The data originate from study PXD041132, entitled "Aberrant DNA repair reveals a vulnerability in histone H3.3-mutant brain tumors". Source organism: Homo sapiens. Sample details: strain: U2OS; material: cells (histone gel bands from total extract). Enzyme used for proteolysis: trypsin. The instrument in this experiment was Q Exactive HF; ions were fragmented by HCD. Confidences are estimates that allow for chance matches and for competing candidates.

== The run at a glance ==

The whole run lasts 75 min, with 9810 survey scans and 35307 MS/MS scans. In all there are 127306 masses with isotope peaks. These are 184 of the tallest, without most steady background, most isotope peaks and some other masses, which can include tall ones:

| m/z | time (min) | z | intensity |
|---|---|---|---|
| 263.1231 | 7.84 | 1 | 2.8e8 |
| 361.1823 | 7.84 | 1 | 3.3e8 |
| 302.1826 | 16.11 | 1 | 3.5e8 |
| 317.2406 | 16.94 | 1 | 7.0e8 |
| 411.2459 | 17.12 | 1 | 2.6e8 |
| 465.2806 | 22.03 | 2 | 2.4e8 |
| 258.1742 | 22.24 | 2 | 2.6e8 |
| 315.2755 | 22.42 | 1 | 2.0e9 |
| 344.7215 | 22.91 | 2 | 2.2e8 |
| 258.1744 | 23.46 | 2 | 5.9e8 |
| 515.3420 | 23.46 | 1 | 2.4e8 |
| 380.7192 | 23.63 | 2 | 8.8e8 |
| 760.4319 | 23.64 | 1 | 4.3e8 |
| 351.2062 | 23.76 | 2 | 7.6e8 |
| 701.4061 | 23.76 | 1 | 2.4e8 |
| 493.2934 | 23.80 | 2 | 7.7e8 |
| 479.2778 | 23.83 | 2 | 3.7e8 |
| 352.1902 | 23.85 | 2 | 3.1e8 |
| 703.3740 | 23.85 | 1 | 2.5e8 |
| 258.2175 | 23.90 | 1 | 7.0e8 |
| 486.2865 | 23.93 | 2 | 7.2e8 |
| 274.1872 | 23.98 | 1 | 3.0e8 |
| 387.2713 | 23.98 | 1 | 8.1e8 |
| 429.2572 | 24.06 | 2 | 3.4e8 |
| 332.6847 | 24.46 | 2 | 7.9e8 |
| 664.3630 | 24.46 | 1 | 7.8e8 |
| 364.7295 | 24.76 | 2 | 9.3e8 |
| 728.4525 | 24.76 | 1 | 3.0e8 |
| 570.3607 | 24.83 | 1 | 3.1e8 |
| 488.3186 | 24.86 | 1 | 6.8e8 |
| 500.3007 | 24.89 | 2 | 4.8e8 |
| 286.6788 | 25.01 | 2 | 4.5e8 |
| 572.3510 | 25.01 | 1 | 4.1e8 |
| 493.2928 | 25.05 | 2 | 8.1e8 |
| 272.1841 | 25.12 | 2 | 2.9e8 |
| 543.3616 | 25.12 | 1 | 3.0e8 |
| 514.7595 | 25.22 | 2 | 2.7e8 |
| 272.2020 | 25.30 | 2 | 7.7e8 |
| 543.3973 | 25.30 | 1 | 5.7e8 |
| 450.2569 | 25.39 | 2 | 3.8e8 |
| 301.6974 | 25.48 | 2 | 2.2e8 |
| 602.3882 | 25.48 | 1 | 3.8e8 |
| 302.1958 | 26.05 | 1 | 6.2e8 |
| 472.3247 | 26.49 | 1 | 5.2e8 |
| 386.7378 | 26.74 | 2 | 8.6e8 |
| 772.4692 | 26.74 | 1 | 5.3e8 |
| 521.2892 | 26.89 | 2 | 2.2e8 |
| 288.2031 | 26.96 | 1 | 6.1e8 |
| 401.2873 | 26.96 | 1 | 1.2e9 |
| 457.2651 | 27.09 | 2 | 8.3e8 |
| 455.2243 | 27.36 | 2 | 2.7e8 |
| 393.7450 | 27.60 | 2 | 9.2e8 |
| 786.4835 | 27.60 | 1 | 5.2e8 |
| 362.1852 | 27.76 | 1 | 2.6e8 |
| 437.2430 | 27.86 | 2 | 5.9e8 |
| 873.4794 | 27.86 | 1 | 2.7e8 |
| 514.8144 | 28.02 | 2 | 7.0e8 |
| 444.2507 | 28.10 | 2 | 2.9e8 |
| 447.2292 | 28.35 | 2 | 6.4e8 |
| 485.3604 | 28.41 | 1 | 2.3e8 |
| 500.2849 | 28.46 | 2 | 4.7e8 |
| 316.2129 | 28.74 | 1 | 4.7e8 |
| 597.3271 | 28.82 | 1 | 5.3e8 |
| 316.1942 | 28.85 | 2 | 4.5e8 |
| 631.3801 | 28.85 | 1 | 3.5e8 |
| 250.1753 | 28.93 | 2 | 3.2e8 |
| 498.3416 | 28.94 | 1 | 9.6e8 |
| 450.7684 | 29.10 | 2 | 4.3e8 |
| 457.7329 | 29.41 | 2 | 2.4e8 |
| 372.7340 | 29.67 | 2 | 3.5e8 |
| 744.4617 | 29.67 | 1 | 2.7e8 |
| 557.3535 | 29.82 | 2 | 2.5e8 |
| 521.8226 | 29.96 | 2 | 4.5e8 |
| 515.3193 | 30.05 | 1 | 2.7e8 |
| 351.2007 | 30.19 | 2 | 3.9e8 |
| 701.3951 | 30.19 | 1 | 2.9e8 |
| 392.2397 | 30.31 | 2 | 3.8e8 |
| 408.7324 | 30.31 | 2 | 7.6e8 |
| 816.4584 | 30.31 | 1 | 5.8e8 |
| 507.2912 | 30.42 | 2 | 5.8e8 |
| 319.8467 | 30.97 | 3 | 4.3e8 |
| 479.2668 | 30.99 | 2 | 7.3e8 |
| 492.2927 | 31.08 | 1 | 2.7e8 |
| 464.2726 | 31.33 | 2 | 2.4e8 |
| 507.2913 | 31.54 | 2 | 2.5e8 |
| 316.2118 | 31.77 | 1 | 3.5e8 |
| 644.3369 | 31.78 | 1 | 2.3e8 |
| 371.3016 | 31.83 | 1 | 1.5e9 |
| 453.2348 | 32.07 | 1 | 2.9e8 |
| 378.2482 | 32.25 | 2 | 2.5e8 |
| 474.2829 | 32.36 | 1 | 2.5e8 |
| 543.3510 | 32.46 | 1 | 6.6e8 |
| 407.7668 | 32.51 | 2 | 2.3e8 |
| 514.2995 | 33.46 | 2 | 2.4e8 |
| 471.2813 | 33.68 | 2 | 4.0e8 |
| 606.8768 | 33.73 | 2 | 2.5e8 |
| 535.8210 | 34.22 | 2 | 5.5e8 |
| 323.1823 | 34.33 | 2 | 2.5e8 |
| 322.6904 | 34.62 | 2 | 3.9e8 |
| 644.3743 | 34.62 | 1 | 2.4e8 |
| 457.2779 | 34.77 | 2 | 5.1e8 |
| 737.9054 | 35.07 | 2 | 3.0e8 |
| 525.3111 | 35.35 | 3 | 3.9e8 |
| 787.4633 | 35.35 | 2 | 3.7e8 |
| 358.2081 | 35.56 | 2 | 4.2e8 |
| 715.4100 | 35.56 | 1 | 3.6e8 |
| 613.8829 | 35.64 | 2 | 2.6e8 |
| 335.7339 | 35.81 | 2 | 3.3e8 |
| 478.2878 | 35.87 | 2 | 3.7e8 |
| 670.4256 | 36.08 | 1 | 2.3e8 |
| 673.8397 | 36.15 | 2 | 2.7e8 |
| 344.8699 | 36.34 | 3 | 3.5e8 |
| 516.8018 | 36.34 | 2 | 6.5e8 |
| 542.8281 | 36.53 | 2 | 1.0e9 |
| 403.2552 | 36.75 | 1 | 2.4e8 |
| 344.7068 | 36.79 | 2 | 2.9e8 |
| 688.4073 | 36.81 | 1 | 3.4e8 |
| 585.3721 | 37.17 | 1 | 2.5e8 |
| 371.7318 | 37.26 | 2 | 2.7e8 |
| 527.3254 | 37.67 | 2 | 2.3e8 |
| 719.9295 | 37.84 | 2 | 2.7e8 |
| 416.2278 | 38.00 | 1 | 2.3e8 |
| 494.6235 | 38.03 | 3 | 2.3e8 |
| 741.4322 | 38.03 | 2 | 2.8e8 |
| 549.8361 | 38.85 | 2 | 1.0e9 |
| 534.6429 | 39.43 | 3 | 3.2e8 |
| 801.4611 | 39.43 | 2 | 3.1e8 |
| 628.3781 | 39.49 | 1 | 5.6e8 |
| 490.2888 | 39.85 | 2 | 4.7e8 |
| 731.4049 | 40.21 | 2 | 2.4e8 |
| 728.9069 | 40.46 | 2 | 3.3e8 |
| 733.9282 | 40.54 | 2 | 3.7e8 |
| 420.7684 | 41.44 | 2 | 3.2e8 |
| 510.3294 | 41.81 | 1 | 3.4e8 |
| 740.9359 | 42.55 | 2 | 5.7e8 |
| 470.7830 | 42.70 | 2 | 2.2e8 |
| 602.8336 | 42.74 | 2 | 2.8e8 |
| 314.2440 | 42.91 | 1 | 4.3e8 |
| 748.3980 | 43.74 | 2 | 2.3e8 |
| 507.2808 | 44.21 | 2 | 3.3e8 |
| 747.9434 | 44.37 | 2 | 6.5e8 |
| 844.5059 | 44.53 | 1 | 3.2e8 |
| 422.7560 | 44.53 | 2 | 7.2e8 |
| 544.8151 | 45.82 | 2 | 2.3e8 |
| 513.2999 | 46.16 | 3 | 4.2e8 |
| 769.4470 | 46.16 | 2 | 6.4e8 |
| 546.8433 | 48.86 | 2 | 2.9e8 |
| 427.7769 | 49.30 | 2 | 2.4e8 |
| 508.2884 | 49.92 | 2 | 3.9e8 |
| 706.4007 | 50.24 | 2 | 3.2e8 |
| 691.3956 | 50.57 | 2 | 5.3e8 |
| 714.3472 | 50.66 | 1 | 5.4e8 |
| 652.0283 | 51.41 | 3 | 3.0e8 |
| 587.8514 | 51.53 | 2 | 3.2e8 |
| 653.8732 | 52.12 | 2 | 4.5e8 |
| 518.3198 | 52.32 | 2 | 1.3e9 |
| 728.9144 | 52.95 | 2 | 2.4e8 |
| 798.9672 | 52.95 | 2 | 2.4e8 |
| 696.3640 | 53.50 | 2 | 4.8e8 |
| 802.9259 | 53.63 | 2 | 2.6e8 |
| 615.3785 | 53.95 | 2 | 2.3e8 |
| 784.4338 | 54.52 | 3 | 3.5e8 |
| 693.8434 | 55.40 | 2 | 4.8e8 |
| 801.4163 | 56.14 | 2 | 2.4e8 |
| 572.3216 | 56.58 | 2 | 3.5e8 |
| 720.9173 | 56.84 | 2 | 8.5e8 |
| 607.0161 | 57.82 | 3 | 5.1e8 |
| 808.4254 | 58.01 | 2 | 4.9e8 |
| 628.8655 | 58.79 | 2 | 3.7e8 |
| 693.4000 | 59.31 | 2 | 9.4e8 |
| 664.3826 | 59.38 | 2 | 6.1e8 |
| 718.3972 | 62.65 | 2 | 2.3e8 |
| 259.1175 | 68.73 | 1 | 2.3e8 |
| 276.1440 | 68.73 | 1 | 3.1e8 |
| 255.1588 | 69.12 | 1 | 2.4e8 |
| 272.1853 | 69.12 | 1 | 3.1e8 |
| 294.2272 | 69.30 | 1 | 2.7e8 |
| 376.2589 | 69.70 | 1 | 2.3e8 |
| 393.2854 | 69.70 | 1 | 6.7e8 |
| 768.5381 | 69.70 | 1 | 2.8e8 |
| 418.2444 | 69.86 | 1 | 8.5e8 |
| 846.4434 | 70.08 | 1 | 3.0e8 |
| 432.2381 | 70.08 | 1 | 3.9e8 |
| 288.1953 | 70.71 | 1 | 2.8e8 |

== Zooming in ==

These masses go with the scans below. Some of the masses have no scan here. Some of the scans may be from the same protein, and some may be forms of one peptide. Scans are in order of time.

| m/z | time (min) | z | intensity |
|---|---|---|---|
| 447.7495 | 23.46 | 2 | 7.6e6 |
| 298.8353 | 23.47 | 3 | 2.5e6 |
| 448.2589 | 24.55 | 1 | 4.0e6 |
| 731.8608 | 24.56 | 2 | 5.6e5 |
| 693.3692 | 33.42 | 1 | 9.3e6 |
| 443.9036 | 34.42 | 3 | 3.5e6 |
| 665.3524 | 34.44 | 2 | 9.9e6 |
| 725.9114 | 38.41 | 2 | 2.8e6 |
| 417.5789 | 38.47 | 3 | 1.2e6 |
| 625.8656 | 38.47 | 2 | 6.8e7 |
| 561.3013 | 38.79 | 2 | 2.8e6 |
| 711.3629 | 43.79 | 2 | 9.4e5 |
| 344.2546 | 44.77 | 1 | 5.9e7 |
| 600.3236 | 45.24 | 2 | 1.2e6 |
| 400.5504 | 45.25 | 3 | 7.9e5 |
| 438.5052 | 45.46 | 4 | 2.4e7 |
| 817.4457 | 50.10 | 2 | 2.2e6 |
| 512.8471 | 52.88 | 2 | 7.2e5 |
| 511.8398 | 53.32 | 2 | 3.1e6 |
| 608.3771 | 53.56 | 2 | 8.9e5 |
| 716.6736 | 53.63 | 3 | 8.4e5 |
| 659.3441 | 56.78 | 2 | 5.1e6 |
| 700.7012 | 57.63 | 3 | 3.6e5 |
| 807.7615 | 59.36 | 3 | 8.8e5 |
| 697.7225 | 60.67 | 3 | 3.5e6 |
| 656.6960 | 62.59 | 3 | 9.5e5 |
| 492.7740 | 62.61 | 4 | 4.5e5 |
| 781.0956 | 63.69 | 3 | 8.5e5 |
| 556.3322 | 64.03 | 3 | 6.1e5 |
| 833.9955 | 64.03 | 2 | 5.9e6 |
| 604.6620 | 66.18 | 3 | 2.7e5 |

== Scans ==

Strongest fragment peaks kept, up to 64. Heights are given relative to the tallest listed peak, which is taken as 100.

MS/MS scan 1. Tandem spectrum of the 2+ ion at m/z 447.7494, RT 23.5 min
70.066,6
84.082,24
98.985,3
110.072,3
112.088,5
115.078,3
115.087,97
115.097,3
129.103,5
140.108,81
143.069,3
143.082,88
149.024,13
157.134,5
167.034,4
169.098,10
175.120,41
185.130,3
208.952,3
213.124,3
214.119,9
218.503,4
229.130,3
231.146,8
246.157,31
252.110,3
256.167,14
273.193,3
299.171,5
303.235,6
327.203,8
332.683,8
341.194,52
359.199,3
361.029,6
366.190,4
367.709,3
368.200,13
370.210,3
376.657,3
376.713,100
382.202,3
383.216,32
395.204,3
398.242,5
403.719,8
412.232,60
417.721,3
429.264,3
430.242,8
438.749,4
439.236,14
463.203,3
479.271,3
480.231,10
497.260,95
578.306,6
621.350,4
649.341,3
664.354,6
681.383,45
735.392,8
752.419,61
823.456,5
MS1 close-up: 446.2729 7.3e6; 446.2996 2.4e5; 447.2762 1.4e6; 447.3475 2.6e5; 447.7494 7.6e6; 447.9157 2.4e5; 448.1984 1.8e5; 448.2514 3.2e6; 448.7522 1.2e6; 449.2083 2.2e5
Peptide matches: {"AAAK[Propionyl]NHAR": "highly likely, 90%"}
Source protein: Bifunctional purine biosynthesis protein ATIC (ATIC, P31939)
Assignments: immonium H = 110.072, immonium R-NH3 = 112.088, a(2) = 115.087, b(2) = 143.082, y(1) = 175.120, b(3) = 214.119, y(2)-NH3 = 229.130, y(2) = 246.157, int(NH) = 252.110, int(AK[Propionyl]) = 256.167, int(K[Propionyl]N) = 299.171, int(AAK[Propionyl]) = 327.203, y(5)-NH3(2+) = 332.683, y(5)(2+) = 341.194, y(3)-NH3 = 366.190, y(6)-NH3(2+) = 368.200, int(AK[Propionyl]N) = 370.210, y(6)(2+) = 376.713, y(3) = 383.216, b(4) = 398.242, y(7)-NH3(2+) = 403.719, y(7)(2+) = 412.232, p-H2O(2+) = 438.749, p-NH3(2+) = 439.236, y(4)-NH3 = 480.231, y(4) = 497.260, a(6) = 621.350, b(6) = 649.341, y(5)-NH3 = 664.354, y(5) = 681.383, y(6)-NH3 = 735.392, y(6) = 752.419, y(7) = 823.456

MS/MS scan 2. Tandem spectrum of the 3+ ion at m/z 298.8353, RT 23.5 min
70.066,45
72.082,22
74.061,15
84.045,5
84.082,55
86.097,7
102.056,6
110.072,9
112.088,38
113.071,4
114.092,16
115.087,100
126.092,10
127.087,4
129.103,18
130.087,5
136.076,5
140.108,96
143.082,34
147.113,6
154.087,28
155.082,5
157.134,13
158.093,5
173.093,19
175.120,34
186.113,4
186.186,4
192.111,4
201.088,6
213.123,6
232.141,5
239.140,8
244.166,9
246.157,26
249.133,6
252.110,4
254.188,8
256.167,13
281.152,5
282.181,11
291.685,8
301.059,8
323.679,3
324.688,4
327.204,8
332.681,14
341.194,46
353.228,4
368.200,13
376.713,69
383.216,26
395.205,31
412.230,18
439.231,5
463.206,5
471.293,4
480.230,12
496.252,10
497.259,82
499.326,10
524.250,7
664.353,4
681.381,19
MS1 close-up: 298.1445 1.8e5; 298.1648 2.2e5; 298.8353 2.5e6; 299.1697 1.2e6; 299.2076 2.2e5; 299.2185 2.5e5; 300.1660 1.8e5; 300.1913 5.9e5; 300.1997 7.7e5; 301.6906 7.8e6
Same neutral mass as scan 1, at another charge and at about the same time. The peaks in common include that scan's y(1), y(2), y(3), y(4), y(5), y(5)(2+), y(6)(2+) and y(7)(2+).
Peptide matches: {"AAAK[Propionyl]NHAR": "highly likely, 90%"}
Source protein: Bifunctional purine biosynthesis protein ATIC (ATIC, P31939)
Assignments: immonium H = 110.072, immonium R-NH3 = 112.088, a(2) = 115.087, b(2) = 143.082, y(1)-NH3 = 158.093, y(1) = 175.120, y(3)(2+) = 192.111, y(2) = 246.157, y(4)(2+) = 249.133, int(NH) = 252.110, int(AK[Propionyl]) = 256.167, int(AAK[Propionyl]) = 327.204, y(5)-NH3(2+) = 332.681, y(5)(2+) = 341.194, y(6)-NH3(2+) = 368.200, y(6)(2+) = 376.713, y(3) = 383.216, y(7)(2+) = 412.230, y(4)-NH3 = 480.230, y(4) = 497.259, y(5)-NH3 = 664.353, y(5) = 681.381

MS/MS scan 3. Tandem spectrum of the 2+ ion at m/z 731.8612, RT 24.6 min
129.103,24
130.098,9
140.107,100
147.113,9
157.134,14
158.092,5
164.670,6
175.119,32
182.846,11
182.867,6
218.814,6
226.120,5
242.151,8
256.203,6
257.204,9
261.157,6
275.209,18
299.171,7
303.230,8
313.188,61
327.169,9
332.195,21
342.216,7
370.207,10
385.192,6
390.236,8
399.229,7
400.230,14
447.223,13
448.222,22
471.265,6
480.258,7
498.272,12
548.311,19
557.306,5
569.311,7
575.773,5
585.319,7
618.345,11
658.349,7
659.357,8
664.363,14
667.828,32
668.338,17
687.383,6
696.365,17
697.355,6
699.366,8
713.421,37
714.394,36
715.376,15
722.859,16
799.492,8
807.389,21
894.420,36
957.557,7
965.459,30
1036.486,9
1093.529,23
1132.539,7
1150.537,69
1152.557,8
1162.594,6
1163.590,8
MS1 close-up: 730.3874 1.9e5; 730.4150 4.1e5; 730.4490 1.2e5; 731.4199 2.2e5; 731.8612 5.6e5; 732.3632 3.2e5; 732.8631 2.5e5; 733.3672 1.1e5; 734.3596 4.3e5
Peptide matches: {"AGK[Propionyl]GGAASGSDSADKK": "highly likely, 90%"}
Source protein: Peptidyl-prolyl cis-trans isomerase NIMA-interacting 4 (PIN4, Q9Y237)
Assignments: y(1)-H2O = 129.103, y(1) = 147.113, y(2) = 275.209, int(GK[Propionyl]G) = 299.171, b(3) = 313.188, a(4) = 342.216, b(4) = 370.207, y(3) = 390.236, b(6)-H2O = 480.258, b(6) = 498.272, y(5) = 548.311, b(7) = 569.311, y(13)(2+) = 575.773, y(14)(2+) = 667.828, p-H2O(2+) = 722.859, y(8) = 807.389, y(9) = 894.420, y(10) = 965.459, y(11) = 1036.486, y(12) = 1093.529, y(13)-H2O = 1132.539, y(13) = 1150.537

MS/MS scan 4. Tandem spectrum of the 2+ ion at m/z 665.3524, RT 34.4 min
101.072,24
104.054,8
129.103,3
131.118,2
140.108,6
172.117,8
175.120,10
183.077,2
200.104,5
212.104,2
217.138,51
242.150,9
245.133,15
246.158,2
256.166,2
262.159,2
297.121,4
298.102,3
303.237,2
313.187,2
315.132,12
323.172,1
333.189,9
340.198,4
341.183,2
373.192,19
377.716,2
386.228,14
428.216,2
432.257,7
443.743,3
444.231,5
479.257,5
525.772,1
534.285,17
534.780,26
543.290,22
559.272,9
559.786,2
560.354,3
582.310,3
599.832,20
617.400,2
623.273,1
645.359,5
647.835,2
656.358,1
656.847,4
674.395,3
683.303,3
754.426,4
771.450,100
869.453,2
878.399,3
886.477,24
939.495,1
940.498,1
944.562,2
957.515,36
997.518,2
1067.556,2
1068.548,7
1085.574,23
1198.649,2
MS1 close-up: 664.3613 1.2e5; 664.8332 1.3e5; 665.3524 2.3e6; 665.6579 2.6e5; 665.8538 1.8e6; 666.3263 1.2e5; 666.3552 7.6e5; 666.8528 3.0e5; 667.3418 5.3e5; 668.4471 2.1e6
Peptide matches: {"MLQADPNKVSAR": "almost certain, 99%"}
Source protein: RNA-splicing ligase RtcB homolog (RTCB, Q9Y3I0)
Assignments: immonium Q = 101.072, immonium M = 104.054, y(1) = 175.120, int(QA) = 200.104, int(PN) = 212.104, a(2) = 217.138, int(LQ) = 242.150, b(2) = 245.133, y(2) = 246.158, int(LQA) = 313.187, int(QAD) = 315.132, y(3) = 333.189, int(PNK) = 340.198, b(3) = 373.192, y(7)-NH3(2+) = 377.716, y(7)(2+) = 386.228, int(LQAD) = 428.216, y(4) = 432.257, y(8)(2+) = 443.743, b(4) = 444.231, y(9)(2+) = 479.257, y(10)-H2O(2+) = 534.285, y(10)-NH3(2+) = 534.780, y(10)(2+) = 543.290, y(5) = 560.354, y(11)(2+) = 599.832, y(6) = 674.395, y(7)-NH3 = 754.426, y(7) = 771.450, y(8)-NH3 = 869.453, y(8) = 886.477, y(9)-H2O = 939.495, y(9)-H2O M+1 = 940.498, y(9) = 957.515, b(9) = 997.518, y(10)-H2O = 1067.556, y(10)-NH3 = 1068.548, y(10) = 1085.574, y(11) = 1198.649

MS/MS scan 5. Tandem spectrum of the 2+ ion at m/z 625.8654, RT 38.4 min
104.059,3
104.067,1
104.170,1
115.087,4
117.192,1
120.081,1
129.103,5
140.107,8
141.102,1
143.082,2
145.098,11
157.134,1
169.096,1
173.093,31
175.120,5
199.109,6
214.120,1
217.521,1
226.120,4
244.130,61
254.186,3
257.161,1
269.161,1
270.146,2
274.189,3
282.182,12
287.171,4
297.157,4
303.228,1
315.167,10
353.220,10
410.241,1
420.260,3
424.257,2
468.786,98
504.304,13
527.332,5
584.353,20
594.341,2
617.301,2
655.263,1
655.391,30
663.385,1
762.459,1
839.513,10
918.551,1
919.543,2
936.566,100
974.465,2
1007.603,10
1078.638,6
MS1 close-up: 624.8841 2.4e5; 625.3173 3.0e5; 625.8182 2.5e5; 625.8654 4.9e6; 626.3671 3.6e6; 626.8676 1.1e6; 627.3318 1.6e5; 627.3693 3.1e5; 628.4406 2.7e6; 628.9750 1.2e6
Peptide matches: {"TAAAPK[Propionyl]AGPGVVR": "highly likely, 90%"}
Source protein: Microtubule-associated protein RP/EB family member 1 (MAPRE1, Q15691)
Assignments: int(AA-CO) = 115.087, int(AP-CO) = 141.102, int(AA) = 143.082, a(2) = 145.098, int(AP) = 169.096, b(2) = 173.093, y(1) = 175.120, int(AAA) = 214.120, b(3)-H2O = 226.120, b(3) = 244.130, int(PK[Propionyl]-CO) = 254.186, y(2)-NH3 = 257.161, y(2) = 274.189, int(PK[Propionyl]) = 282.182, a(4) = 287.171, b(4)-H2O = 297.157, b(4) = 315.167, int(APK[Propionyl]) = 353.220, int(PK[Propionyl]AG) = 410.241, y(8)(2+) = 420.260, int(AAPK[Propionyl]) = 424.257, y(9)(2+) = 468.786, y(10)(2+) = 504.304, y(5) = 527.332, y(6) = 584.353, y(7) = 655.391, y(8) = 839.513, y(9)-NH3 = 919.543, y(9) = 936.566, y(10) = 1007.603, y(11) = 1078.638

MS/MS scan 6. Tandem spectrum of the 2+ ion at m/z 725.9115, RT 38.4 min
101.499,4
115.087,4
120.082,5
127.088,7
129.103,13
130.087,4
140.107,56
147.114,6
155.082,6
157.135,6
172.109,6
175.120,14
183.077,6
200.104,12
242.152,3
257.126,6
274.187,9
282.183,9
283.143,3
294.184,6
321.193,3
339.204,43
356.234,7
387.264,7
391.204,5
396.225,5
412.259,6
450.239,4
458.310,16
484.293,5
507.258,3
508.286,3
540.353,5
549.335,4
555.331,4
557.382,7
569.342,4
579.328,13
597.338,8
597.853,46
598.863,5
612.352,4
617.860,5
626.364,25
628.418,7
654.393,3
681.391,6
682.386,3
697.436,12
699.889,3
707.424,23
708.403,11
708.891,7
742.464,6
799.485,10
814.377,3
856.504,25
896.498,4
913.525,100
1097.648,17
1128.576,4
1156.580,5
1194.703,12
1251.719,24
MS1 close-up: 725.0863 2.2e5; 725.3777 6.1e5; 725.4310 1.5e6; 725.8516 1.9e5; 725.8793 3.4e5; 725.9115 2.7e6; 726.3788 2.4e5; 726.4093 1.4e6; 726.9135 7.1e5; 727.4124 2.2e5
Peptide matches: {"AQGPK[Propionyl]GGGNAVK[Propionyl]VR": "highly likely, 90%"}
Source protein: Peptidyl-prolyl cis-trans isomerase NIMA-interacting 4 (PIN4, Q9Y237)
Assignments: int(GP-CO) = 127.088, int(GP) = 155.082, a(2) = 172.109, y(1) = 175.120, b(2)-NH3 = 183.077, b(2) = 200.104, int(K[Propionyl]G) = 242.152, b(3) = 257.126, y(2) = 274.187, int(PK[Propionyl]) = 282.183, int(QGP) = 283.143, int(GPK[Propionyl]) = 339.204, int(GPK[Propionyl]G) = 396.225, y(3) = 458.310, y(4)-NH3 = 540.353, y(4) = 557.382, y(11)(2+) = 597.853, y(12)(2+) = 626.364, y(5) = 628.418, y(6) = 742.464, y(7) = 799.485, y(8) = 856.504, y(9)-NH3 = 896.498, y(9) = 913.525, y(10) = 1097.648, y(11) = 1194.703, y(12) = 1251.719

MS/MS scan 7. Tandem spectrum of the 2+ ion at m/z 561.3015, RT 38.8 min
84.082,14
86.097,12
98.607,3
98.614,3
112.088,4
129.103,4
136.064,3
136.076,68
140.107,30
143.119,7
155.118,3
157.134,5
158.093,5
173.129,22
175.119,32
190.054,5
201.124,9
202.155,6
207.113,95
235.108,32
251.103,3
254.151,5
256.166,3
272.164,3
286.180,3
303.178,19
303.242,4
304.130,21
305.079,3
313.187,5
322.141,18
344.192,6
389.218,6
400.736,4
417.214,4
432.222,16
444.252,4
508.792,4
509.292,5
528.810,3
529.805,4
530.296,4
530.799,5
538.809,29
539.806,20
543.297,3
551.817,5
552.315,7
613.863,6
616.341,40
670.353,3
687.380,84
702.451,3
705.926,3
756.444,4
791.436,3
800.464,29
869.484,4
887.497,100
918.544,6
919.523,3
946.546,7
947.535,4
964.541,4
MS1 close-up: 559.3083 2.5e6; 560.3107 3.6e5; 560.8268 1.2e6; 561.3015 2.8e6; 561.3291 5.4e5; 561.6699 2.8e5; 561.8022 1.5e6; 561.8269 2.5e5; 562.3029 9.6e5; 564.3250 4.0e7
Peptide matches: {"AYSLAK[Propionyl]EQR": "highly likely, 90%"}
Source protein: E3 ubiquitin-protein ligase CHIP (STUB1, Q9UNE7)
Assignments: immonium L/I = 86.097, immonium R-NH3 = 112.088, immonium Y = 136.076, y(1)-NH3 = 158.093, int(SL-CO) = 173.129, y(1) = 175.119, int(SL) = 201.124, a(2) = 207.113, b(2) = 235.108, int(YS) = 251.103, int(SLA-H2O) = 254.151, int(AK[Propionyl]) = 256.166, int(SLA) = 272.164, y(2) = 303.178, b(3)-H2O = 304.130, b(3) = 322.141, y(5)(2+) = 344.192, y(6)(2+) = 400.736, b(4)-H2O = 417.214, y(3) = 432.222, y(7)(2+) = 444.252, y(4) = 616.341, y(5)-NH3 = 670.353, y(5) = 687.380, y(6) = 800.464, y(7)-H2O = 869.484, y(7) = 887.497

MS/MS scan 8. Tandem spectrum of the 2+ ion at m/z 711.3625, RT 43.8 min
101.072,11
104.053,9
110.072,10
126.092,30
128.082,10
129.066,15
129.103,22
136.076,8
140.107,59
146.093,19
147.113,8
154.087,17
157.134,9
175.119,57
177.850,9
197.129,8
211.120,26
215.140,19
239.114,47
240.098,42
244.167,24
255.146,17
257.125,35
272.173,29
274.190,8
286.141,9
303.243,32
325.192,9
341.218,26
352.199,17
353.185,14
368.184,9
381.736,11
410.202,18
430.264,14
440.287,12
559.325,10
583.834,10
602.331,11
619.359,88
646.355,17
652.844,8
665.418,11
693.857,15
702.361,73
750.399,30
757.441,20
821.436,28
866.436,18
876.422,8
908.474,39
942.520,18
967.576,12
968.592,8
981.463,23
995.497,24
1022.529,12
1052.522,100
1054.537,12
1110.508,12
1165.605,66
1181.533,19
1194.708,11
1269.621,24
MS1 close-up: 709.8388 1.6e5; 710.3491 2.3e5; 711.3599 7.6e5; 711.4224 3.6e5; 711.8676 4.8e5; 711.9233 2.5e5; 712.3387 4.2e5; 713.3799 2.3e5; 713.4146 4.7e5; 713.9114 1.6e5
Peptide matches: {"QQIGSSAMPYK[Propionyl]R": "highly likely, 90%"}
Source protein: Adenylosuccinate lyase (ADSL, P30566)
Assignments: a(1) = 101.072, immonium M = 104.053, immonium Y = 136.076, y(1) = 175.119, b(2)-H2O = 239.114, b(2)-NH3 = 240.098, b(2) = 257.125, b(3)-H2O = 352.199, b(3)-NH3 = 353.185, b(4)-NH3 = 410.202, y(4)-NH3 = 602.331, y(4) = 619.359, p-H2O(2+) = 702.361, y(5) = 750.399, y(6) = 821.436, y(7) = 908.474, y(8) = 995.497, y(9) = 1052.522, y(10) = 1165.605

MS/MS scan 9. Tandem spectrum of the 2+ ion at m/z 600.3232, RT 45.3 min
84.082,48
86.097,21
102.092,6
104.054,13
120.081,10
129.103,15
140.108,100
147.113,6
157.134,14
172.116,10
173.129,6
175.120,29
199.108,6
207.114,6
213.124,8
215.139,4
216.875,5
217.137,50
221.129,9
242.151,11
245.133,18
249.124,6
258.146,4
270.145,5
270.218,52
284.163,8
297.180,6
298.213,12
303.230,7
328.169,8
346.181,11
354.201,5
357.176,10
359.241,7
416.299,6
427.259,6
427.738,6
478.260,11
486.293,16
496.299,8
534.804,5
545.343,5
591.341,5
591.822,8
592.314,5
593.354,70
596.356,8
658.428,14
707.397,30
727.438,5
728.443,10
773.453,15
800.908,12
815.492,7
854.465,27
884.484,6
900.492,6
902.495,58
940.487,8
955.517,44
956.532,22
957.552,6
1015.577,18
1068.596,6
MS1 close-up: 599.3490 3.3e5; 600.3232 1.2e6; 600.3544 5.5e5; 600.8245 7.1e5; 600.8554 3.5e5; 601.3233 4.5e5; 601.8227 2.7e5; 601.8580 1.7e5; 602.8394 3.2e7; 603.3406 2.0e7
Peptide matches: {"MLTFNPHK[Propionyl]R": "highly likely, 90%"}
Source protein: Mitogen-activated protein kinase 1 (MAPK1, P28482) (or a close relative)
Assignments: immonium L/I = 86.097, immonium M = 104.054, immonium F = 120.081, y(1) = 175.120, a(2) = 217.137, b(2) = 245.133, y(4)(2+) = 297.180, b(3)-H2O = 328.169, b(3) = 346.181, y(5)(2+) = 354.201, y(2) = 359.241, y(6)(2+) = 427.738, y(7)(2+) = 478.260, y(3) = 496.299, y(8)(2+) = 534.804, y(4) = 593.354, y(5) = 707.397, y(6) = 854.465, y(7) = 955.517, y(8) = 1068.596

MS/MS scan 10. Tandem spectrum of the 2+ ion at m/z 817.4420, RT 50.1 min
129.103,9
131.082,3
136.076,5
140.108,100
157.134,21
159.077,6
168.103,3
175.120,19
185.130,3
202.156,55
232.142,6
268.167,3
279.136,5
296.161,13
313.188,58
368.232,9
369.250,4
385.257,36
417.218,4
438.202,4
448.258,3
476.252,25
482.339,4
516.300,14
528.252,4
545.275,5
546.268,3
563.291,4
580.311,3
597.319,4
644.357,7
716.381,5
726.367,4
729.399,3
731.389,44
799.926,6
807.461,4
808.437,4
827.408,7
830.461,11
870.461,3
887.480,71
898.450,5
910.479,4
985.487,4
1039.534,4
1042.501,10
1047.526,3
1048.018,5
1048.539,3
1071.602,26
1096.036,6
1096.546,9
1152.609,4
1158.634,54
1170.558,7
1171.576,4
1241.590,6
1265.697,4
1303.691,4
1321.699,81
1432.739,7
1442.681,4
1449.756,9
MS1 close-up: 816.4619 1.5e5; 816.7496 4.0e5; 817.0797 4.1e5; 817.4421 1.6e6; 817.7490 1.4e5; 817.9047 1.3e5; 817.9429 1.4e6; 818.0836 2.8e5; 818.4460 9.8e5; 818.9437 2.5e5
Peptide matches: {"K[Propionyl]QYSK[Propionyl]GVSQMPLR": "highly likely, 90%"}
Source protein: Bifunctional purine biosynthesis protein ATIC (ATIC, P31939)
Assignments: immonium Y = 136.076, a(1) = 157.134, y(1) = 175.120, b(2)-NH3 = 296.161, b(2) = 313.188, y(3)-NH3 = 368.232, y(3) = 385.257, a(3) = 448.258, b(3) = 476.252, y(4) = 516.300, b(4)-H2O = 545.275, y(5) = 644.357, y(12)-H2O(2+) = 716.381, b(5)-H2O = 729.399, y(6) = 731.389, p-H2O(2+) = 808.437, y(7) = 830.461, y(8)-NH3 = 870.461, y(8) = 887.480, y(9) = 1071.602, y(10) = 1158.634, y(11)-H2O = 1303.691, y(11) = 1321.699, y(12)-NH3 = 1432.739, y(12) = 1449.756

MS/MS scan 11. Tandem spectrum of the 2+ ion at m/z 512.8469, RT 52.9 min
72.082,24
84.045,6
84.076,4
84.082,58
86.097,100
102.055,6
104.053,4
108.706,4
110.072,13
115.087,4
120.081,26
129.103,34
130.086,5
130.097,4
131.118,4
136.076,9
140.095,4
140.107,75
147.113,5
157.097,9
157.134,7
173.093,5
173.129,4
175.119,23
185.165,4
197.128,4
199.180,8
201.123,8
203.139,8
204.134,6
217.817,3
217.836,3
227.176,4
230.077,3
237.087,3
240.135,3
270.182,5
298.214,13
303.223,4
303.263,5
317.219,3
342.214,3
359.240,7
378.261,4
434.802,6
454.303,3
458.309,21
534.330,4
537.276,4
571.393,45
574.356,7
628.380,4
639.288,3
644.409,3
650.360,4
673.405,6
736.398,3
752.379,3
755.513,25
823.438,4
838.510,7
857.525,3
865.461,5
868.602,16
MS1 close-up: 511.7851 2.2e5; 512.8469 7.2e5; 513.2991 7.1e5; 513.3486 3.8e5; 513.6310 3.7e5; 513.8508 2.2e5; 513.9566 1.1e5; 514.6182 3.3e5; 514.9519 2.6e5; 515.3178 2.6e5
Peptide matches: {"GVLK[Propionyl]IVK[Propionyl]R": "highly likely, 90%"}
Source protein: Peptidyl-prolyl cis-trans isomerase FKBP5 (FKBP5, Q13451)
Assignments: immonium V = 72.082, immonium L/I = 86.097, a(2) = 129.103, b(2) = 157.097, y(1) = 175.119, b(3) = 270.182, int(LK[Propionyl]) = 298.214, y(2)-NH3 = 342.214, y(2) = 359.240, y(5)(2+) = 378.261, y(6)(2+) = 434.802, b(4) = 454.303, y(3) = 458.309, y(4) = 571.393, y(5) = 755.513, y(6) = 868.602

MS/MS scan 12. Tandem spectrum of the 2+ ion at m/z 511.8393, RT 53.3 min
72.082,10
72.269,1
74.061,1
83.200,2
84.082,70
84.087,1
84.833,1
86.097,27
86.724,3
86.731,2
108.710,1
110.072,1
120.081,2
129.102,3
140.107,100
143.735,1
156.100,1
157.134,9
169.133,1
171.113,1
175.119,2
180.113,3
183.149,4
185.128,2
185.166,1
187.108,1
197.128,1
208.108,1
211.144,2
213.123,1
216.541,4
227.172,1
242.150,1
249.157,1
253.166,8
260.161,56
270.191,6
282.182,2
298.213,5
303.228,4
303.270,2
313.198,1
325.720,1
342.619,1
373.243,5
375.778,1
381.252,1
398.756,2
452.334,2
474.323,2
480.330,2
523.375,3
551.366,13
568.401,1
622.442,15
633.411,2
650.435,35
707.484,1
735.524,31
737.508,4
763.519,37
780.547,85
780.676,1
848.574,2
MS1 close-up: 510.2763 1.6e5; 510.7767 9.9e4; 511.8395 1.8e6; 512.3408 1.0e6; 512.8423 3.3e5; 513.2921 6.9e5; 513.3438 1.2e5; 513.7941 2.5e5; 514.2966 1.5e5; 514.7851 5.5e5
Peptide matches: {"LRPIAVIK[Propionyl]G": "highly likely, 90%"}
Source protein: RNA-splicing ligase RtcB homolog (RTCB, Q9Y3I0)
Assignments: immonium V = 72.082, immonium L/I = 86.097, y(2)-H2O = 242.150, b(2)-NH3 = 253.166, y(2) = 260.161, b(2) = 270.191, int(PIA) = 282.182, b(6)(2+) = 325.720, y(3) = 373.243, int(PIAV) = 381.252, a(4) = 452.334, b(8)(2+) = 474.323, b(4) = 480.330, b(5) = 551.366, a(6) = 622.442, b(6)-NH3 = 633.411, b(6) = 650.435, a(7) = 735.524, b(7) = 763.519

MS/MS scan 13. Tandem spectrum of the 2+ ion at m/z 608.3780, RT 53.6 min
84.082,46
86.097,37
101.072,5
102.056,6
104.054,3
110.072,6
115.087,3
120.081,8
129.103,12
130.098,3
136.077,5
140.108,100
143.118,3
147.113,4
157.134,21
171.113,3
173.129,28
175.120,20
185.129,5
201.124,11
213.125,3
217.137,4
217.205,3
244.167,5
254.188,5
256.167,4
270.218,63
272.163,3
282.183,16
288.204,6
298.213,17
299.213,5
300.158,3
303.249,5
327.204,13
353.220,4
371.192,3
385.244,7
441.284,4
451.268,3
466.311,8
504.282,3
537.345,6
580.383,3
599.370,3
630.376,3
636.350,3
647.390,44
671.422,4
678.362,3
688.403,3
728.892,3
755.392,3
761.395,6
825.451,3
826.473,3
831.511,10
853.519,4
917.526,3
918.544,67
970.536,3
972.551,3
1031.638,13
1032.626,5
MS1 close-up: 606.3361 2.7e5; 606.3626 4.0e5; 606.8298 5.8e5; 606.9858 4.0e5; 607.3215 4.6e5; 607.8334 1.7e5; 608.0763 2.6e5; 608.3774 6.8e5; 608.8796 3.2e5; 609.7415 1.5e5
Peptide matches: {"K[Propionyl]LSK[Propionyl]PVYLR": "highly likely, 90%"}
Source protein: LYR motif-containing protein 1 (LYRM1, O43325)
Assignments: immonium L/I = 86.097, immonium Y = 136.077, a(1) = 157.134, int(LS-CO) = 173.129, y(1) = 175.120, int(LS) = 201.124, int(SK[Propionyl]-CO) = 244.167, int(K[Propionyl]P-CO) = 254.188, a(2) = 270.218, int(SK[Propionyl]) = 272.163, int(K[Propionyl]P) = 282.183, y(2) = 288.204, b(2) = 298.213, b(3) = 385.244, y(3) = 451.268, p-H2O(2+) = 599.370, y(5) = 647.390, y(6) = 831.511, y(7) = 918.544, y(8) = 1031.638

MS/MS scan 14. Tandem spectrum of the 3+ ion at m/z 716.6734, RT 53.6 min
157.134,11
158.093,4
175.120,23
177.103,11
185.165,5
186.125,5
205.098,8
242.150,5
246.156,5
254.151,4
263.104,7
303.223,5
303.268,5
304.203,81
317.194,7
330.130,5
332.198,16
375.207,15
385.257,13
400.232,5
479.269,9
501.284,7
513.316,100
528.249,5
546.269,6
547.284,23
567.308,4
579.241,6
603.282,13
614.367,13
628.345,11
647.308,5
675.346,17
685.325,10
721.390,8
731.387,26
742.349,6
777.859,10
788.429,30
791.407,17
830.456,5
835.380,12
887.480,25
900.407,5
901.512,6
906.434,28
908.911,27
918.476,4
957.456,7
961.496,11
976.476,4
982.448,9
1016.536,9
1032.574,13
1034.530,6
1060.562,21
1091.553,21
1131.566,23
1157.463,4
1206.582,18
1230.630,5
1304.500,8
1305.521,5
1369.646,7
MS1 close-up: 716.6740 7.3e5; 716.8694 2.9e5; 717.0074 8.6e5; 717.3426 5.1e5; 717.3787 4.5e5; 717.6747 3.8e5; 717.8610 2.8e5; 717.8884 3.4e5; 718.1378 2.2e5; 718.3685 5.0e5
Peptide matches: {"K[Propionyl]FFDANYDGKDYDPVAAR": "highly likely, 85%", "something unlisted": "less likely, 15%"}
Source protein: Microtubule-associated protein RP/EB family member 1 (MAPRE1, Q15691)
Assignments: a(1) = 157.134, y(1)-NH3 = 158.093, y(1) = 175.120, int(GK) = 186.125, int(VAA) = 242.150, y(2) = 246.156, int(FD) = 263.104, a(2) = 304.203, y(3) = 317.194, b(2) = 332.198, b(3) = 479.269, y(5) = 513.316, y(6) = 628.345, y(12)(2+) = 685.325, y(13)(2+) = 742.349, y(14)(2+) = 777.859, y(7) = 791.407, y(15)(2+) = 835.380, y(16)-NH3(2+) = 900.407, y(8) = 906.434, y(16)(2+) = 908.911, y(17)(2+) = 982.448, y(9) = 1034.530, y(10) = 1091.553, y(11) = 1206.582, y(12) = 1369.646

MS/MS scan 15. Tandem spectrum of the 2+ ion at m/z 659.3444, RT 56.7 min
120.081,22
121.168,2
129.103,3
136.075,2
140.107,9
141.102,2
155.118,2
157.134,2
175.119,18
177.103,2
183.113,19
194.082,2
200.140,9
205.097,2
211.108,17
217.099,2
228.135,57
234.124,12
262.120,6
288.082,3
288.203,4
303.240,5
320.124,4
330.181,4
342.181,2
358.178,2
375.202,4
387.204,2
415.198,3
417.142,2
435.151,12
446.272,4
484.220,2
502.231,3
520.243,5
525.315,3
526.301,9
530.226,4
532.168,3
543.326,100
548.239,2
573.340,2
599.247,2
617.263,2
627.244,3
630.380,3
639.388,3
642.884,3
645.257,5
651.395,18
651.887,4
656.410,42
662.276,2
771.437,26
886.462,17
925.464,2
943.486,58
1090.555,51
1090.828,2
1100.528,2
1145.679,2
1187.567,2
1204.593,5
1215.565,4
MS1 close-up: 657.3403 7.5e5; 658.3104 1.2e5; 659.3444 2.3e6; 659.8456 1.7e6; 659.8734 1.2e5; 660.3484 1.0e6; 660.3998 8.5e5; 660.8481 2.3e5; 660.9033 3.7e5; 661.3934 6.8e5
Peptide matches: {"LNFGDDIPSALR": "almost certain, 99%"}
Source protein: E3 ubiquitin-protein ligase CHIP (STUB1, Q9UNE7)
Assignments: immonium F = 120.081, y(1) = 175.119, int(FG-CO) = 177.103, a(2) = 200.140, int(FG) = 205.097, b(2)-NH3 = 211.108, b(2) = 228.135, int(NF-CO) = 234.124, int(NF) = 262.120, int(GDD) = 288.082, y(2) = 288.203, int(FGD) = 320.124, b(3)-NH3 = 358.178, b(3) = 375.202, b(4)-NH3 = 415.198, int(FGDD) = 435.151, y(4) = 446.272, y(5)-H2O = 525.315, y(5)-NH3 = 526.301, b(5)-NH3 = 530.226, y(5) = 543.326, y(6)-NH3 = 639.388, b(6)-NH3 = 645.257, y(6) = 656.410, b(6) = 662.276, y(7) = 771.437, y(8) = 886.462, y(9) = 943.486, y(10) = 1090.555, y(11)-NH3 = 1187.567, y(11) = 1204.593

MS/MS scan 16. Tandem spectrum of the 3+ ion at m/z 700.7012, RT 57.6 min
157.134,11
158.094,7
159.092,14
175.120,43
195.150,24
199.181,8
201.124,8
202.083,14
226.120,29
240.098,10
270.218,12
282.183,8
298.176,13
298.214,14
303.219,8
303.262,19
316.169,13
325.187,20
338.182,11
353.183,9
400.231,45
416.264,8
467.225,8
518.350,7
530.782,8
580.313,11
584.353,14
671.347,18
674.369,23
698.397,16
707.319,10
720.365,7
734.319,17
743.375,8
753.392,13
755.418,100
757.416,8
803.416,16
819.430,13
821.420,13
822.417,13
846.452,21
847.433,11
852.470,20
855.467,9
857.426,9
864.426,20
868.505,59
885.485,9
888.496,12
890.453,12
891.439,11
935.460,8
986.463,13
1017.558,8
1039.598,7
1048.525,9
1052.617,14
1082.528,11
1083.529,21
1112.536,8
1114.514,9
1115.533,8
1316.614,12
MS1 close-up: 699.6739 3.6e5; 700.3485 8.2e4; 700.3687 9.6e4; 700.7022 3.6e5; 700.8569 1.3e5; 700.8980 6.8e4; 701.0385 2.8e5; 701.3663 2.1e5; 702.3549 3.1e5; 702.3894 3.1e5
Peptide matches: {"SNPQVYMDIK[Propionyl]IGNK[Propionyl]PAGR": "about even, 40%", "something unlisted": "about even, 60%"}
Source protein: Peptidyl-prolyl cis-trans isomerase E (PPIE, Q9UNP9), if the peptide is right
Assignments: y(1)-NH3 = 158.094, y(1) = 175.120, b(2) = 202.083, int(PAG) = 226.120, int(PQV) = 325.187, y(4) = 400.231, y(5) = 584.353, y(6) = 698.397, int(PQVYMD) = 734.319, y(7) = 755.418, y(8) = 868.505, y(9) = 1052.617

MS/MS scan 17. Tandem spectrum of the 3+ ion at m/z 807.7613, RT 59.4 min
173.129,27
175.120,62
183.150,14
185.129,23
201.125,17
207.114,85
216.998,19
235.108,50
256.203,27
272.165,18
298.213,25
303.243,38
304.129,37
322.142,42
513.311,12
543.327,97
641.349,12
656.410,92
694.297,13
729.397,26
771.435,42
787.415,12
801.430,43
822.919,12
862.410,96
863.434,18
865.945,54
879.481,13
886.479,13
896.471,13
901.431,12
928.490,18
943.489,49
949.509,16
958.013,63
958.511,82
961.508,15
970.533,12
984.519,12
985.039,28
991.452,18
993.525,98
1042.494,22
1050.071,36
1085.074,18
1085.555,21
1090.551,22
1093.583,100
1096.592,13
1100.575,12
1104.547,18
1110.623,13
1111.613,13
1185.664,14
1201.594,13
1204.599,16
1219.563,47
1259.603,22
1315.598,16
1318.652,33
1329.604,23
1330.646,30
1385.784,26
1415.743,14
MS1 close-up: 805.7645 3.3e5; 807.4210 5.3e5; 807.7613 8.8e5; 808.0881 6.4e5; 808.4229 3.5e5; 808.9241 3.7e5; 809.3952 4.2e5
Peptide matches: {"AYSLAK[Propionyl]EQRLNFGDDIPSALR as its M+1 isotope": "highly likely, 90%"}
Source protein: E3 ubiquitin-protein ligase CHIP (STUB1, Q9UNE7)
Assignments: int(SL-CO) = 173.129, y(1) = 175.120, int(LA) = 185.129, int(SL) = 201.125, a(2) = 207.114, b(2) = 235.108, y(5)(2+) = 272.165, b(3)-H2O = 304.129, b(3) = 322.142, y(5) = 543.327, y(6) = 656.410, y(19)(3+) = 729.397, y(7) = 771.435, y(14)(2+) = 801.430, y(15)(2+) = 865.945, y(8) = 886.479, y(9) = 943.489, y(16)-NH3(2+) = 949.509, y(16)(2+) = 958.013, y(16)(2+) M+1 = 958.511, y(17)-H2O(2+) = 984.519, y(17)(2+) = 993.525, y(18)(2+) = 1050.071, y(19)-NH3(2+) = 1085.074, y(10) = 1090.551, y(19)(2+) = 1093.583, y(11) = 1204.599

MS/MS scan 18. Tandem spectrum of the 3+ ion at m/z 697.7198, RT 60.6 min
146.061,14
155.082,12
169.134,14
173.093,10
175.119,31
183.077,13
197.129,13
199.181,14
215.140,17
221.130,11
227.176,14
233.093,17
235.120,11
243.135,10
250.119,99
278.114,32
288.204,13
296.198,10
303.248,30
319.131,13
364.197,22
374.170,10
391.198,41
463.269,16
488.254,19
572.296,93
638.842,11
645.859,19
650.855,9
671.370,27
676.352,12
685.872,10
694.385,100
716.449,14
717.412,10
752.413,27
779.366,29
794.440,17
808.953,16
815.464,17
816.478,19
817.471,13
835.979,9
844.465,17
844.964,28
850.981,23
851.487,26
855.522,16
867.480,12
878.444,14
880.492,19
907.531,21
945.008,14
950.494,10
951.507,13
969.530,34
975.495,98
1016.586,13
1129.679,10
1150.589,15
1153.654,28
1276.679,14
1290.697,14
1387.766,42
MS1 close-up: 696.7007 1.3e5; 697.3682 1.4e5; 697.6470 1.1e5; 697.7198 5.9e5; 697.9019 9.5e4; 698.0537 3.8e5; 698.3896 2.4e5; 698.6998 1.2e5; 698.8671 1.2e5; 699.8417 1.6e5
Peptide matches: {"NYLLSLPHK[Propionyl]NK[Propionyl]VPWNR": "highly likely, 90%"}
Source protein: Mitogen-activated protein kinase 1 (MAPK1, P28482)
Assignments: int(VP-CO) = 169.134, y(1) = 175.119, int(VP) = 197.129, int(LL-CO) = 199.181, int(LL) = 227.176, int(PH) = 235.120, a(2) = 250.119, b(2) = 278.114, b(3)-NH3 = 374.170, b(3) = 391.198, y(4) = 572.296, y(9)(2+) = 645.859, y(5) = 671.370, y(10)-NH3(2+) = 685.872, y(10)(2+) = 694.385, y(12)(2+) = 794.440, b(13)(2+) = 808.953, int(PHK[Propionyl]NK[Propionyl]V) = 816.478, y(13)(2+) = 850.981, y(13)(2+) M+1 = 851.487, y(14)(2+) = 907.531, y(7) = 969.530, y(8) = 1153.654, y(9) = 1290.697, y(10) = 1387.766

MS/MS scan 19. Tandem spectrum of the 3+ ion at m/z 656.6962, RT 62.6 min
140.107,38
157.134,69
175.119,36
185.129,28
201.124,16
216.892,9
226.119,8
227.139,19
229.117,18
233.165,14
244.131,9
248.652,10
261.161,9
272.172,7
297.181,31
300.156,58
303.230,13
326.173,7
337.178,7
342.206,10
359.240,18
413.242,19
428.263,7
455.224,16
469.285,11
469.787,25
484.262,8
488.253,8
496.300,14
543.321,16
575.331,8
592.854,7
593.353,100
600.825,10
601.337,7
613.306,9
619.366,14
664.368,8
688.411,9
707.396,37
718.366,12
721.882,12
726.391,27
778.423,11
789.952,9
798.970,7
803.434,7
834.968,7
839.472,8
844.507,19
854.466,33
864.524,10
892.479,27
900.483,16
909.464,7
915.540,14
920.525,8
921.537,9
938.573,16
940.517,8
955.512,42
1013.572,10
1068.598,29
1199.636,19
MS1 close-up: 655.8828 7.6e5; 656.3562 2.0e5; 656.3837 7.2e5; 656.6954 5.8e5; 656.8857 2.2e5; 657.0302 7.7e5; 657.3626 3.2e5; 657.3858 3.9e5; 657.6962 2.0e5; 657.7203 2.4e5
Against scan 9, this peptide measures about 768.43 Da heavier. Shared peaks include scan 9's y(2), y(3), y(4), y(4)(2+), y(5), y(6), y(7) and y(8). Shifted by that mass: scan 9's b(2) to 1013.572 (b(9) here).
Peptide matches: {"ALDLLDKMLTFNPHK[Propionyl]R": "highly likely, 90%"}
Source protein: Mitogen-activated protein kinase 1 (MAPK1, P28482)
Assignments: a(2) = 157.134, y(1) = 175.119, b(2) = 185.129, int(LD-CO) = 201.124, int(LD) = 229.117, int(DK) = 244.131, y(3)(2+) = 248.652, y(4)(2+) = 297.181, b(3) = 300.156, y(2) = 359.240, b(4) = 413.242, int(LDKM) = 488.253, y(3) = 496.300, y(4) = 593.353, y(10)(2+) = 664.368, y(5) = 707.396, y(11)(2+) = 721.882, y(12)(2+) = 778.423, y(13)(2+) = 834.968, y(6) = 854.466, y(14)(2+) = 892.479, b(8) = 900.483, y(15)-NH3(2+) = 940.517, y(7) = 955.512, b(9) = 1013.572, y(8) = 1068.598, y(9) = 1199.636

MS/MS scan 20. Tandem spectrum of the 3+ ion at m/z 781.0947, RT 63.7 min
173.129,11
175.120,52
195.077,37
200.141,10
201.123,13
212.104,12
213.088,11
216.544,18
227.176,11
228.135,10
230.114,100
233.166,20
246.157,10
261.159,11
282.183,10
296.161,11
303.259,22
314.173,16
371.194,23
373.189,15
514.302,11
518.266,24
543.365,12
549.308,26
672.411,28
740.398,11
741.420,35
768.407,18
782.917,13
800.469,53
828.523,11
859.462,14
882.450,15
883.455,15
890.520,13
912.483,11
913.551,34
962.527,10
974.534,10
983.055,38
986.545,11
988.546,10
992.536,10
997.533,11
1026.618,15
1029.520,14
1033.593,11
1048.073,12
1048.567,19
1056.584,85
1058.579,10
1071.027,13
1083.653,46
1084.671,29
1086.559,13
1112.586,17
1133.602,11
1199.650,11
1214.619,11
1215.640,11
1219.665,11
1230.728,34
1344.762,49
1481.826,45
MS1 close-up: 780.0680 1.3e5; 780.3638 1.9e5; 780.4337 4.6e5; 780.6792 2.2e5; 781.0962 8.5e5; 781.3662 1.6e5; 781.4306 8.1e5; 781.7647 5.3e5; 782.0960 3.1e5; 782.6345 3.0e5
Peptide matches: {"TQFGEK[Propionyl]IHNFGLIQEK[Propionyl]LAR": "highly likely, 90%"}
Source protein: Very long-chain specific acyl-CoA dehydrogenase, mitochondrial (ACADVL, P49748)
Assignments: y(1) = 175.120, b(2)-H2O = 212.104, b(2)-NH3 = 213.088, int(LI) = 227.176, b(2) = 230.114, y(2) = 246.157, int(EK[Propionyl]-H2O) = 296.161, int(EK[Propionyl]) = 314.173, int(GEK[Propionyl]) = 371.194, int(FGEK[Propionyl]) = 518.266, y(4) = 543.365, y(5) = 672.411, y(12)(2+) = 741.420, y(6) = 800.469, y(7) = 913.551, y(16)-NH3(2+) = 974.534, y(16)(2+) = 983.055, y(17)-NH3(2+) = 1048.073, b(17)(2+) = 1048.567, y(17)(2+) = 1056.584, y(9) = 1083.653, y(10) = 1230.728, y(11) = 1344.762, y(12) = 1481.826

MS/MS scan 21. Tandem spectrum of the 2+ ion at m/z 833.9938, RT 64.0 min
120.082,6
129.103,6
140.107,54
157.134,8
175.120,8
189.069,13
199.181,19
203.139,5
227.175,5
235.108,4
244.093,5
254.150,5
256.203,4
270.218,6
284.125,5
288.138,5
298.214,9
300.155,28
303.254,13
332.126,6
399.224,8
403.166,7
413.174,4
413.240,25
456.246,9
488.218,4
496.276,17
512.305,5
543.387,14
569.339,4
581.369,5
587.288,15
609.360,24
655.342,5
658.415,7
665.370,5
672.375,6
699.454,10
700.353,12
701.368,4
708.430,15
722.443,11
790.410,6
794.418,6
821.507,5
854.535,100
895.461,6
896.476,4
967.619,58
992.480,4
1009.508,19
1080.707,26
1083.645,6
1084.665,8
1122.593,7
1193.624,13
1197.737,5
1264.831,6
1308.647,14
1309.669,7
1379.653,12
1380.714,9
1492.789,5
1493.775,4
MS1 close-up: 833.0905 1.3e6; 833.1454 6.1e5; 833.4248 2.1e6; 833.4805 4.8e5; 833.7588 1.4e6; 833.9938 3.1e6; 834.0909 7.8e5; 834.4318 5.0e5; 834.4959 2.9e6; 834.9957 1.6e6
Peptide matches: {"MGVDK[Propionyl]IIPVDK[Propionyl]LVK": "about even, 45%", "MGVDK[Propionyl]IIPVDKLVK[Propionyl]": "about even, 45%"}
Source protein: Microtubule-associated protein RP/EB family member 1 (MAPRE1, Q15691)
Assignments (first sequence): y(1)-H2O = 129.103, b(2) = 189.069, b(3) = 288.138, int(VDK[Propionyl]) = 399.224, b(4) = 403.166, int(DK[Propionyl]I) = 413.240, int(GVDK[Propionyl]) = 456.246, int(PVDK[Propionyl]) = 496.276, int(VDK[Propionyl]I) = 512.305, y(4) = 543.387, b(5) = 587.288, int(PVDK[Propionyl]L) = 609.360, y(5) = 658.415, int(PVDK[Propionyl]LV) = 708.430, y(7) = 854.535, y(8) = 967.619, y(9) = 1080.707, y(10) = 1264.831

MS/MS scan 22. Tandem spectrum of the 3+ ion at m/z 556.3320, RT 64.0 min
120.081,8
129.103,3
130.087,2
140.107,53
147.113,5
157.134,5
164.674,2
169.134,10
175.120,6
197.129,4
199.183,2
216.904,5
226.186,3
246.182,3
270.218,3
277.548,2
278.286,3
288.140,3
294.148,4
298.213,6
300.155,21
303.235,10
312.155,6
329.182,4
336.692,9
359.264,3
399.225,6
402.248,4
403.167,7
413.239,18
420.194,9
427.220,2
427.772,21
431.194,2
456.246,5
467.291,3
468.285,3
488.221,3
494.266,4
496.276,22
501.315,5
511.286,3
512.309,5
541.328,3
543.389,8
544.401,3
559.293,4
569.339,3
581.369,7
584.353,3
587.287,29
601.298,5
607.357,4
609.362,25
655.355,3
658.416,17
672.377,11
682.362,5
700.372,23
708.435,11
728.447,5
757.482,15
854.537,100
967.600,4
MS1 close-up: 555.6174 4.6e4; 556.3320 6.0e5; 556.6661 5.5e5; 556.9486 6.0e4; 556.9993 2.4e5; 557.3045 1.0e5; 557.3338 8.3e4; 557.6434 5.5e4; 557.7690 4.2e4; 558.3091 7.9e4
Peptide matches: {"MGVDK[Propionyl]IIPVDK[Propionyl]LVK": "highly likely, 90%"}
Source protein: Microtubule-associated protein RP/EB family member 1 (MAPRE1, Q15691)
Assignments: y(1)-H2O = 129.103, y(1)-NH3 = 130.087, y(1) = 147.113, int(PV-CO) = 169.134, int(PV) = 197.129, y(2) = 246.182, int(K[Propionyl]I-CO) = 270.218, b(3) = 288.140, b(5)(2+) = 294.148, int(K[Propionyl]I) = 298.213, int(DK[Propionyl]) = 300.155, int(PVD) = 312.155, y(3) = 359.264, int(VDK[Propionyl]) = 399.225, b(4) = 403.167, int(DK[Propionyl]I) = 413.239, y(7)(2+) = 427.772, int(GVDK[Propionyl]) = 456.246, int(PVDK[Propionyl]) = 496.276, int(VDK[Propionyl]I) = 512.309, y(4) = 543.389, a(5) = 559.293, b(5) = 587.287, int(PVDK[Propionyl]L) = 609.362, y(5) = 658.416, a(6) = 672.377, b(6)-H2O = 682.362, b(6) = 700.372, int(PVDK[Propionyl]LV) = 708.435, y(6) = 757.482, y(7) = 854.537

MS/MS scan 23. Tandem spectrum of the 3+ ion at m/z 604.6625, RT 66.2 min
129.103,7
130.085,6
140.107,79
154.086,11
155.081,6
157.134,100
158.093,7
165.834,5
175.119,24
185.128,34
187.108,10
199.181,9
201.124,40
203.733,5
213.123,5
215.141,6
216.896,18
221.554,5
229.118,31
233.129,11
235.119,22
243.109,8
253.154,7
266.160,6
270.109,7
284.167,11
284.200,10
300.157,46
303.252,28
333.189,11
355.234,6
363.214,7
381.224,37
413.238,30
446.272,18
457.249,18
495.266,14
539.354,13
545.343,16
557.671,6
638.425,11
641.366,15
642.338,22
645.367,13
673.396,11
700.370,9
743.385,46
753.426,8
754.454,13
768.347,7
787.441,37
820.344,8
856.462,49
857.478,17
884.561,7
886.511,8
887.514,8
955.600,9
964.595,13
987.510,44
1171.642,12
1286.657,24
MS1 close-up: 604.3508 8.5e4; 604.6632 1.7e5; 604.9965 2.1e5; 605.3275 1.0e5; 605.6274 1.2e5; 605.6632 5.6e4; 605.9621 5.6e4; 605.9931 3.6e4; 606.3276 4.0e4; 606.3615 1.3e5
Against scan 19, this peptide measures about 156.10 Da lighter. The peaks in common include scan 19's b(2), b(3) and b(4). Moved by the same mass, divided by the ion's charge: scan 19's y(12)(2+) to 700.370 (y(11)(2+) here).
Peptide matches: {"ALDLLDK[Propionyl]MLTFNPHK": "highly likely, 90%"}
Source protein: Mitogen-activated protein kinase 1 (MAPK1, P28482)
Assignments: y(1)-H2O = 129.103, y(1)-NH3 = 130.085, a(2) = 157.134, b(2) = 185.128, int(LD-CO) = 201.124, int(LT) = 215.141, int(LD) = 229.118, int(PH) = 235.119, y(2)-H2O = 266.160, y(2) = 284.167, b(3) = 300.157, y(3)-H2O = 363.214, y(3) = 381.224, b(4) = 413.238, y(4) = 495.266, y(5) = 642.338, y(11)(2+) = 700.370, y(6) = 743.385, y(7) = 856.462, y(8) = 987.510, y(9) = 1171.642, y(10) = 1286.657

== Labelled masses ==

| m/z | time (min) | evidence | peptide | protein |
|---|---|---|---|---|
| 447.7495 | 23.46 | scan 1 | AAAK[Propionyl]NHAR | ATIC |
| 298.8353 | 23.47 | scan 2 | AAAK[Propionyl]NHAR | ATIC |
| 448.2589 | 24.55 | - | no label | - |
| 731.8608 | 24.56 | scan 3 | AGK[Propionyl]GGAASGSDSADKK | PIN4 |
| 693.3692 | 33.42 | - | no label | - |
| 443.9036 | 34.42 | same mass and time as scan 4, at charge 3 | MLQADPNKVSAR | RTCB |
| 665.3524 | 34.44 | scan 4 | MLQADPNKVSAR | RTCB |
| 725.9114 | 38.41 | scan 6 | AQGPK[Propionyl]GGGNAVK[Propionyl]VR | PIN4 |
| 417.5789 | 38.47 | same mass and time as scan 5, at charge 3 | TAAAPK[Propionyl]AGPGVVR | MAPRE1 |
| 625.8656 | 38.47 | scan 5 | TAAAPK[Propionyl]AGPGVVR | MAPRE1 |
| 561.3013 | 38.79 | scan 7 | AYSLAK[Propionyl]EQR | STUB1 |
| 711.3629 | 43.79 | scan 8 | QQIGSSAMPYK[Propionyl]R | ADSL |
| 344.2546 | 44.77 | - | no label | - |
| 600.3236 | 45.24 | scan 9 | MLTFNPHK[Propionyl]R | MAPK1 (or a close relative) |
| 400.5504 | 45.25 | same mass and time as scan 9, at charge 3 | MLTFNPHK[Propionyl]R | MAPK1 (or a close relative) |
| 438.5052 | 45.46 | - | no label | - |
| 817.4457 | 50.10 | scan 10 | K[Propionyl]QYSK[Propionyl]GVSQMPLR | ATIC |
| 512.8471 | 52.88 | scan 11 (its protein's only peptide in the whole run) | GVLK[Propionyl]IVK[Propionyl]R | FKBP5 (rests on one peptide) |
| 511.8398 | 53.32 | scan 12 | LRPIAVIK[Propionyl]G | RTCB |
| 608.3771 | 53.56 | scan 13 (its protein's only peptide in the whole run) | K[Propionyl]LSK[Propionyl]PVYLR | LYRM1 (rests on one peptide) |
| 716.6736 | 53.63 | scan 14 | K[Propionyl]FFDANYDGKDYDPVAAR | MAPRE1 |
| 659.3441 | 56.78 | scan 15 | LNFGDDIPSALR | STUB1 |
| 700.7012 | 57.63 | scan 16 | SNPQVYMDIK[Propionyl]IGNK[Propionyl]PAGR (only a guess) | PPIE, if the peptide is right |
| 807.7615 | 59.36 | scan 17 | AYSLAK[Propionyl]EQRLNFGDDIPSALR as its M+1 isotope | STUB1 |
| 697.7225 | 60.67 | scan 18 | NYLLSLPHK[Propionyl]NK[Propionyl]VPWNR | MAPK1 |
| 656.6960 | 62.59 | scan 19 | ALDLLDKMLTFNPHK[Propionyl]R | MAPK1 |
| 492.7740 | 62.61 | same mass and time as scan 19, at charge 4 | ALDLLDKMLTFNPHK[Propionyl]R | MAPK1 |
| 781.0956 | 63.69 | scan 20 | TQFGEK[Propionyl]IHNFGLIQEK[Propionyl]LAR | ACADVL |
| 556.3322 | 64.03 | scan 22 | MGVDK[Propionyl]IIPVDK[Propionyl]LVK | MAPRE1 |
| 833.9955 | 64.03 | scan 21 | MGVDK[Propionyl]IIPVDK[Propionyl]LVK (site uncertain) | MAPRE1 |
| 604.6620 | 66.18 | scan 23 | ALDLLDK[Propionyl]MLTFNPHK | MAPK1 |

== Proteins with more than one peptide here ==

- Scans 1, 2 and 10: 2 peptides of Bifunctional purine biosynthesis protein ATIC (ATIC, P31939). These scans cover residues 134-141 and 195-207 of its 592 residues.
- Scans 3 and 6: 2 peptides of Peptidyl-prolyl cis-trans isomerase NIMA-interacting 4 (PIN4, Q9Y237). These scans cover residues 12-41 of its 131 residues.
- Scans 4 and 12: 2 peptides of RNA-splicing ligase RtcB homolog (RTCB, Q9Y3I0). These scans cover residues 199-210 and 497-505 of its 505 residues.
- Scans 5, 14, 21 and 22: 3 peptides of Microtubule-associated protein RP/EB family member 1 (MAPRE1, Q15691). These scans cover residues 85-98, 113-130 and 169-181 of its 268 residues.
- Scans 7, 15 and 17: 3 peptides of E3 ubiquitin-protein ligase CHIP (STUB1, Q9UNE7). These scans cover residues 120-140 of its 303 residues.
- Scans 9, 18, 19 and 23: 4 peptides of Mitogen-activated protein kinase 1 (MAPK1, P28482). These scans cover residues 262-277 and 286-301 of its 360 residues. 1 of the peptides could also come from a close relative.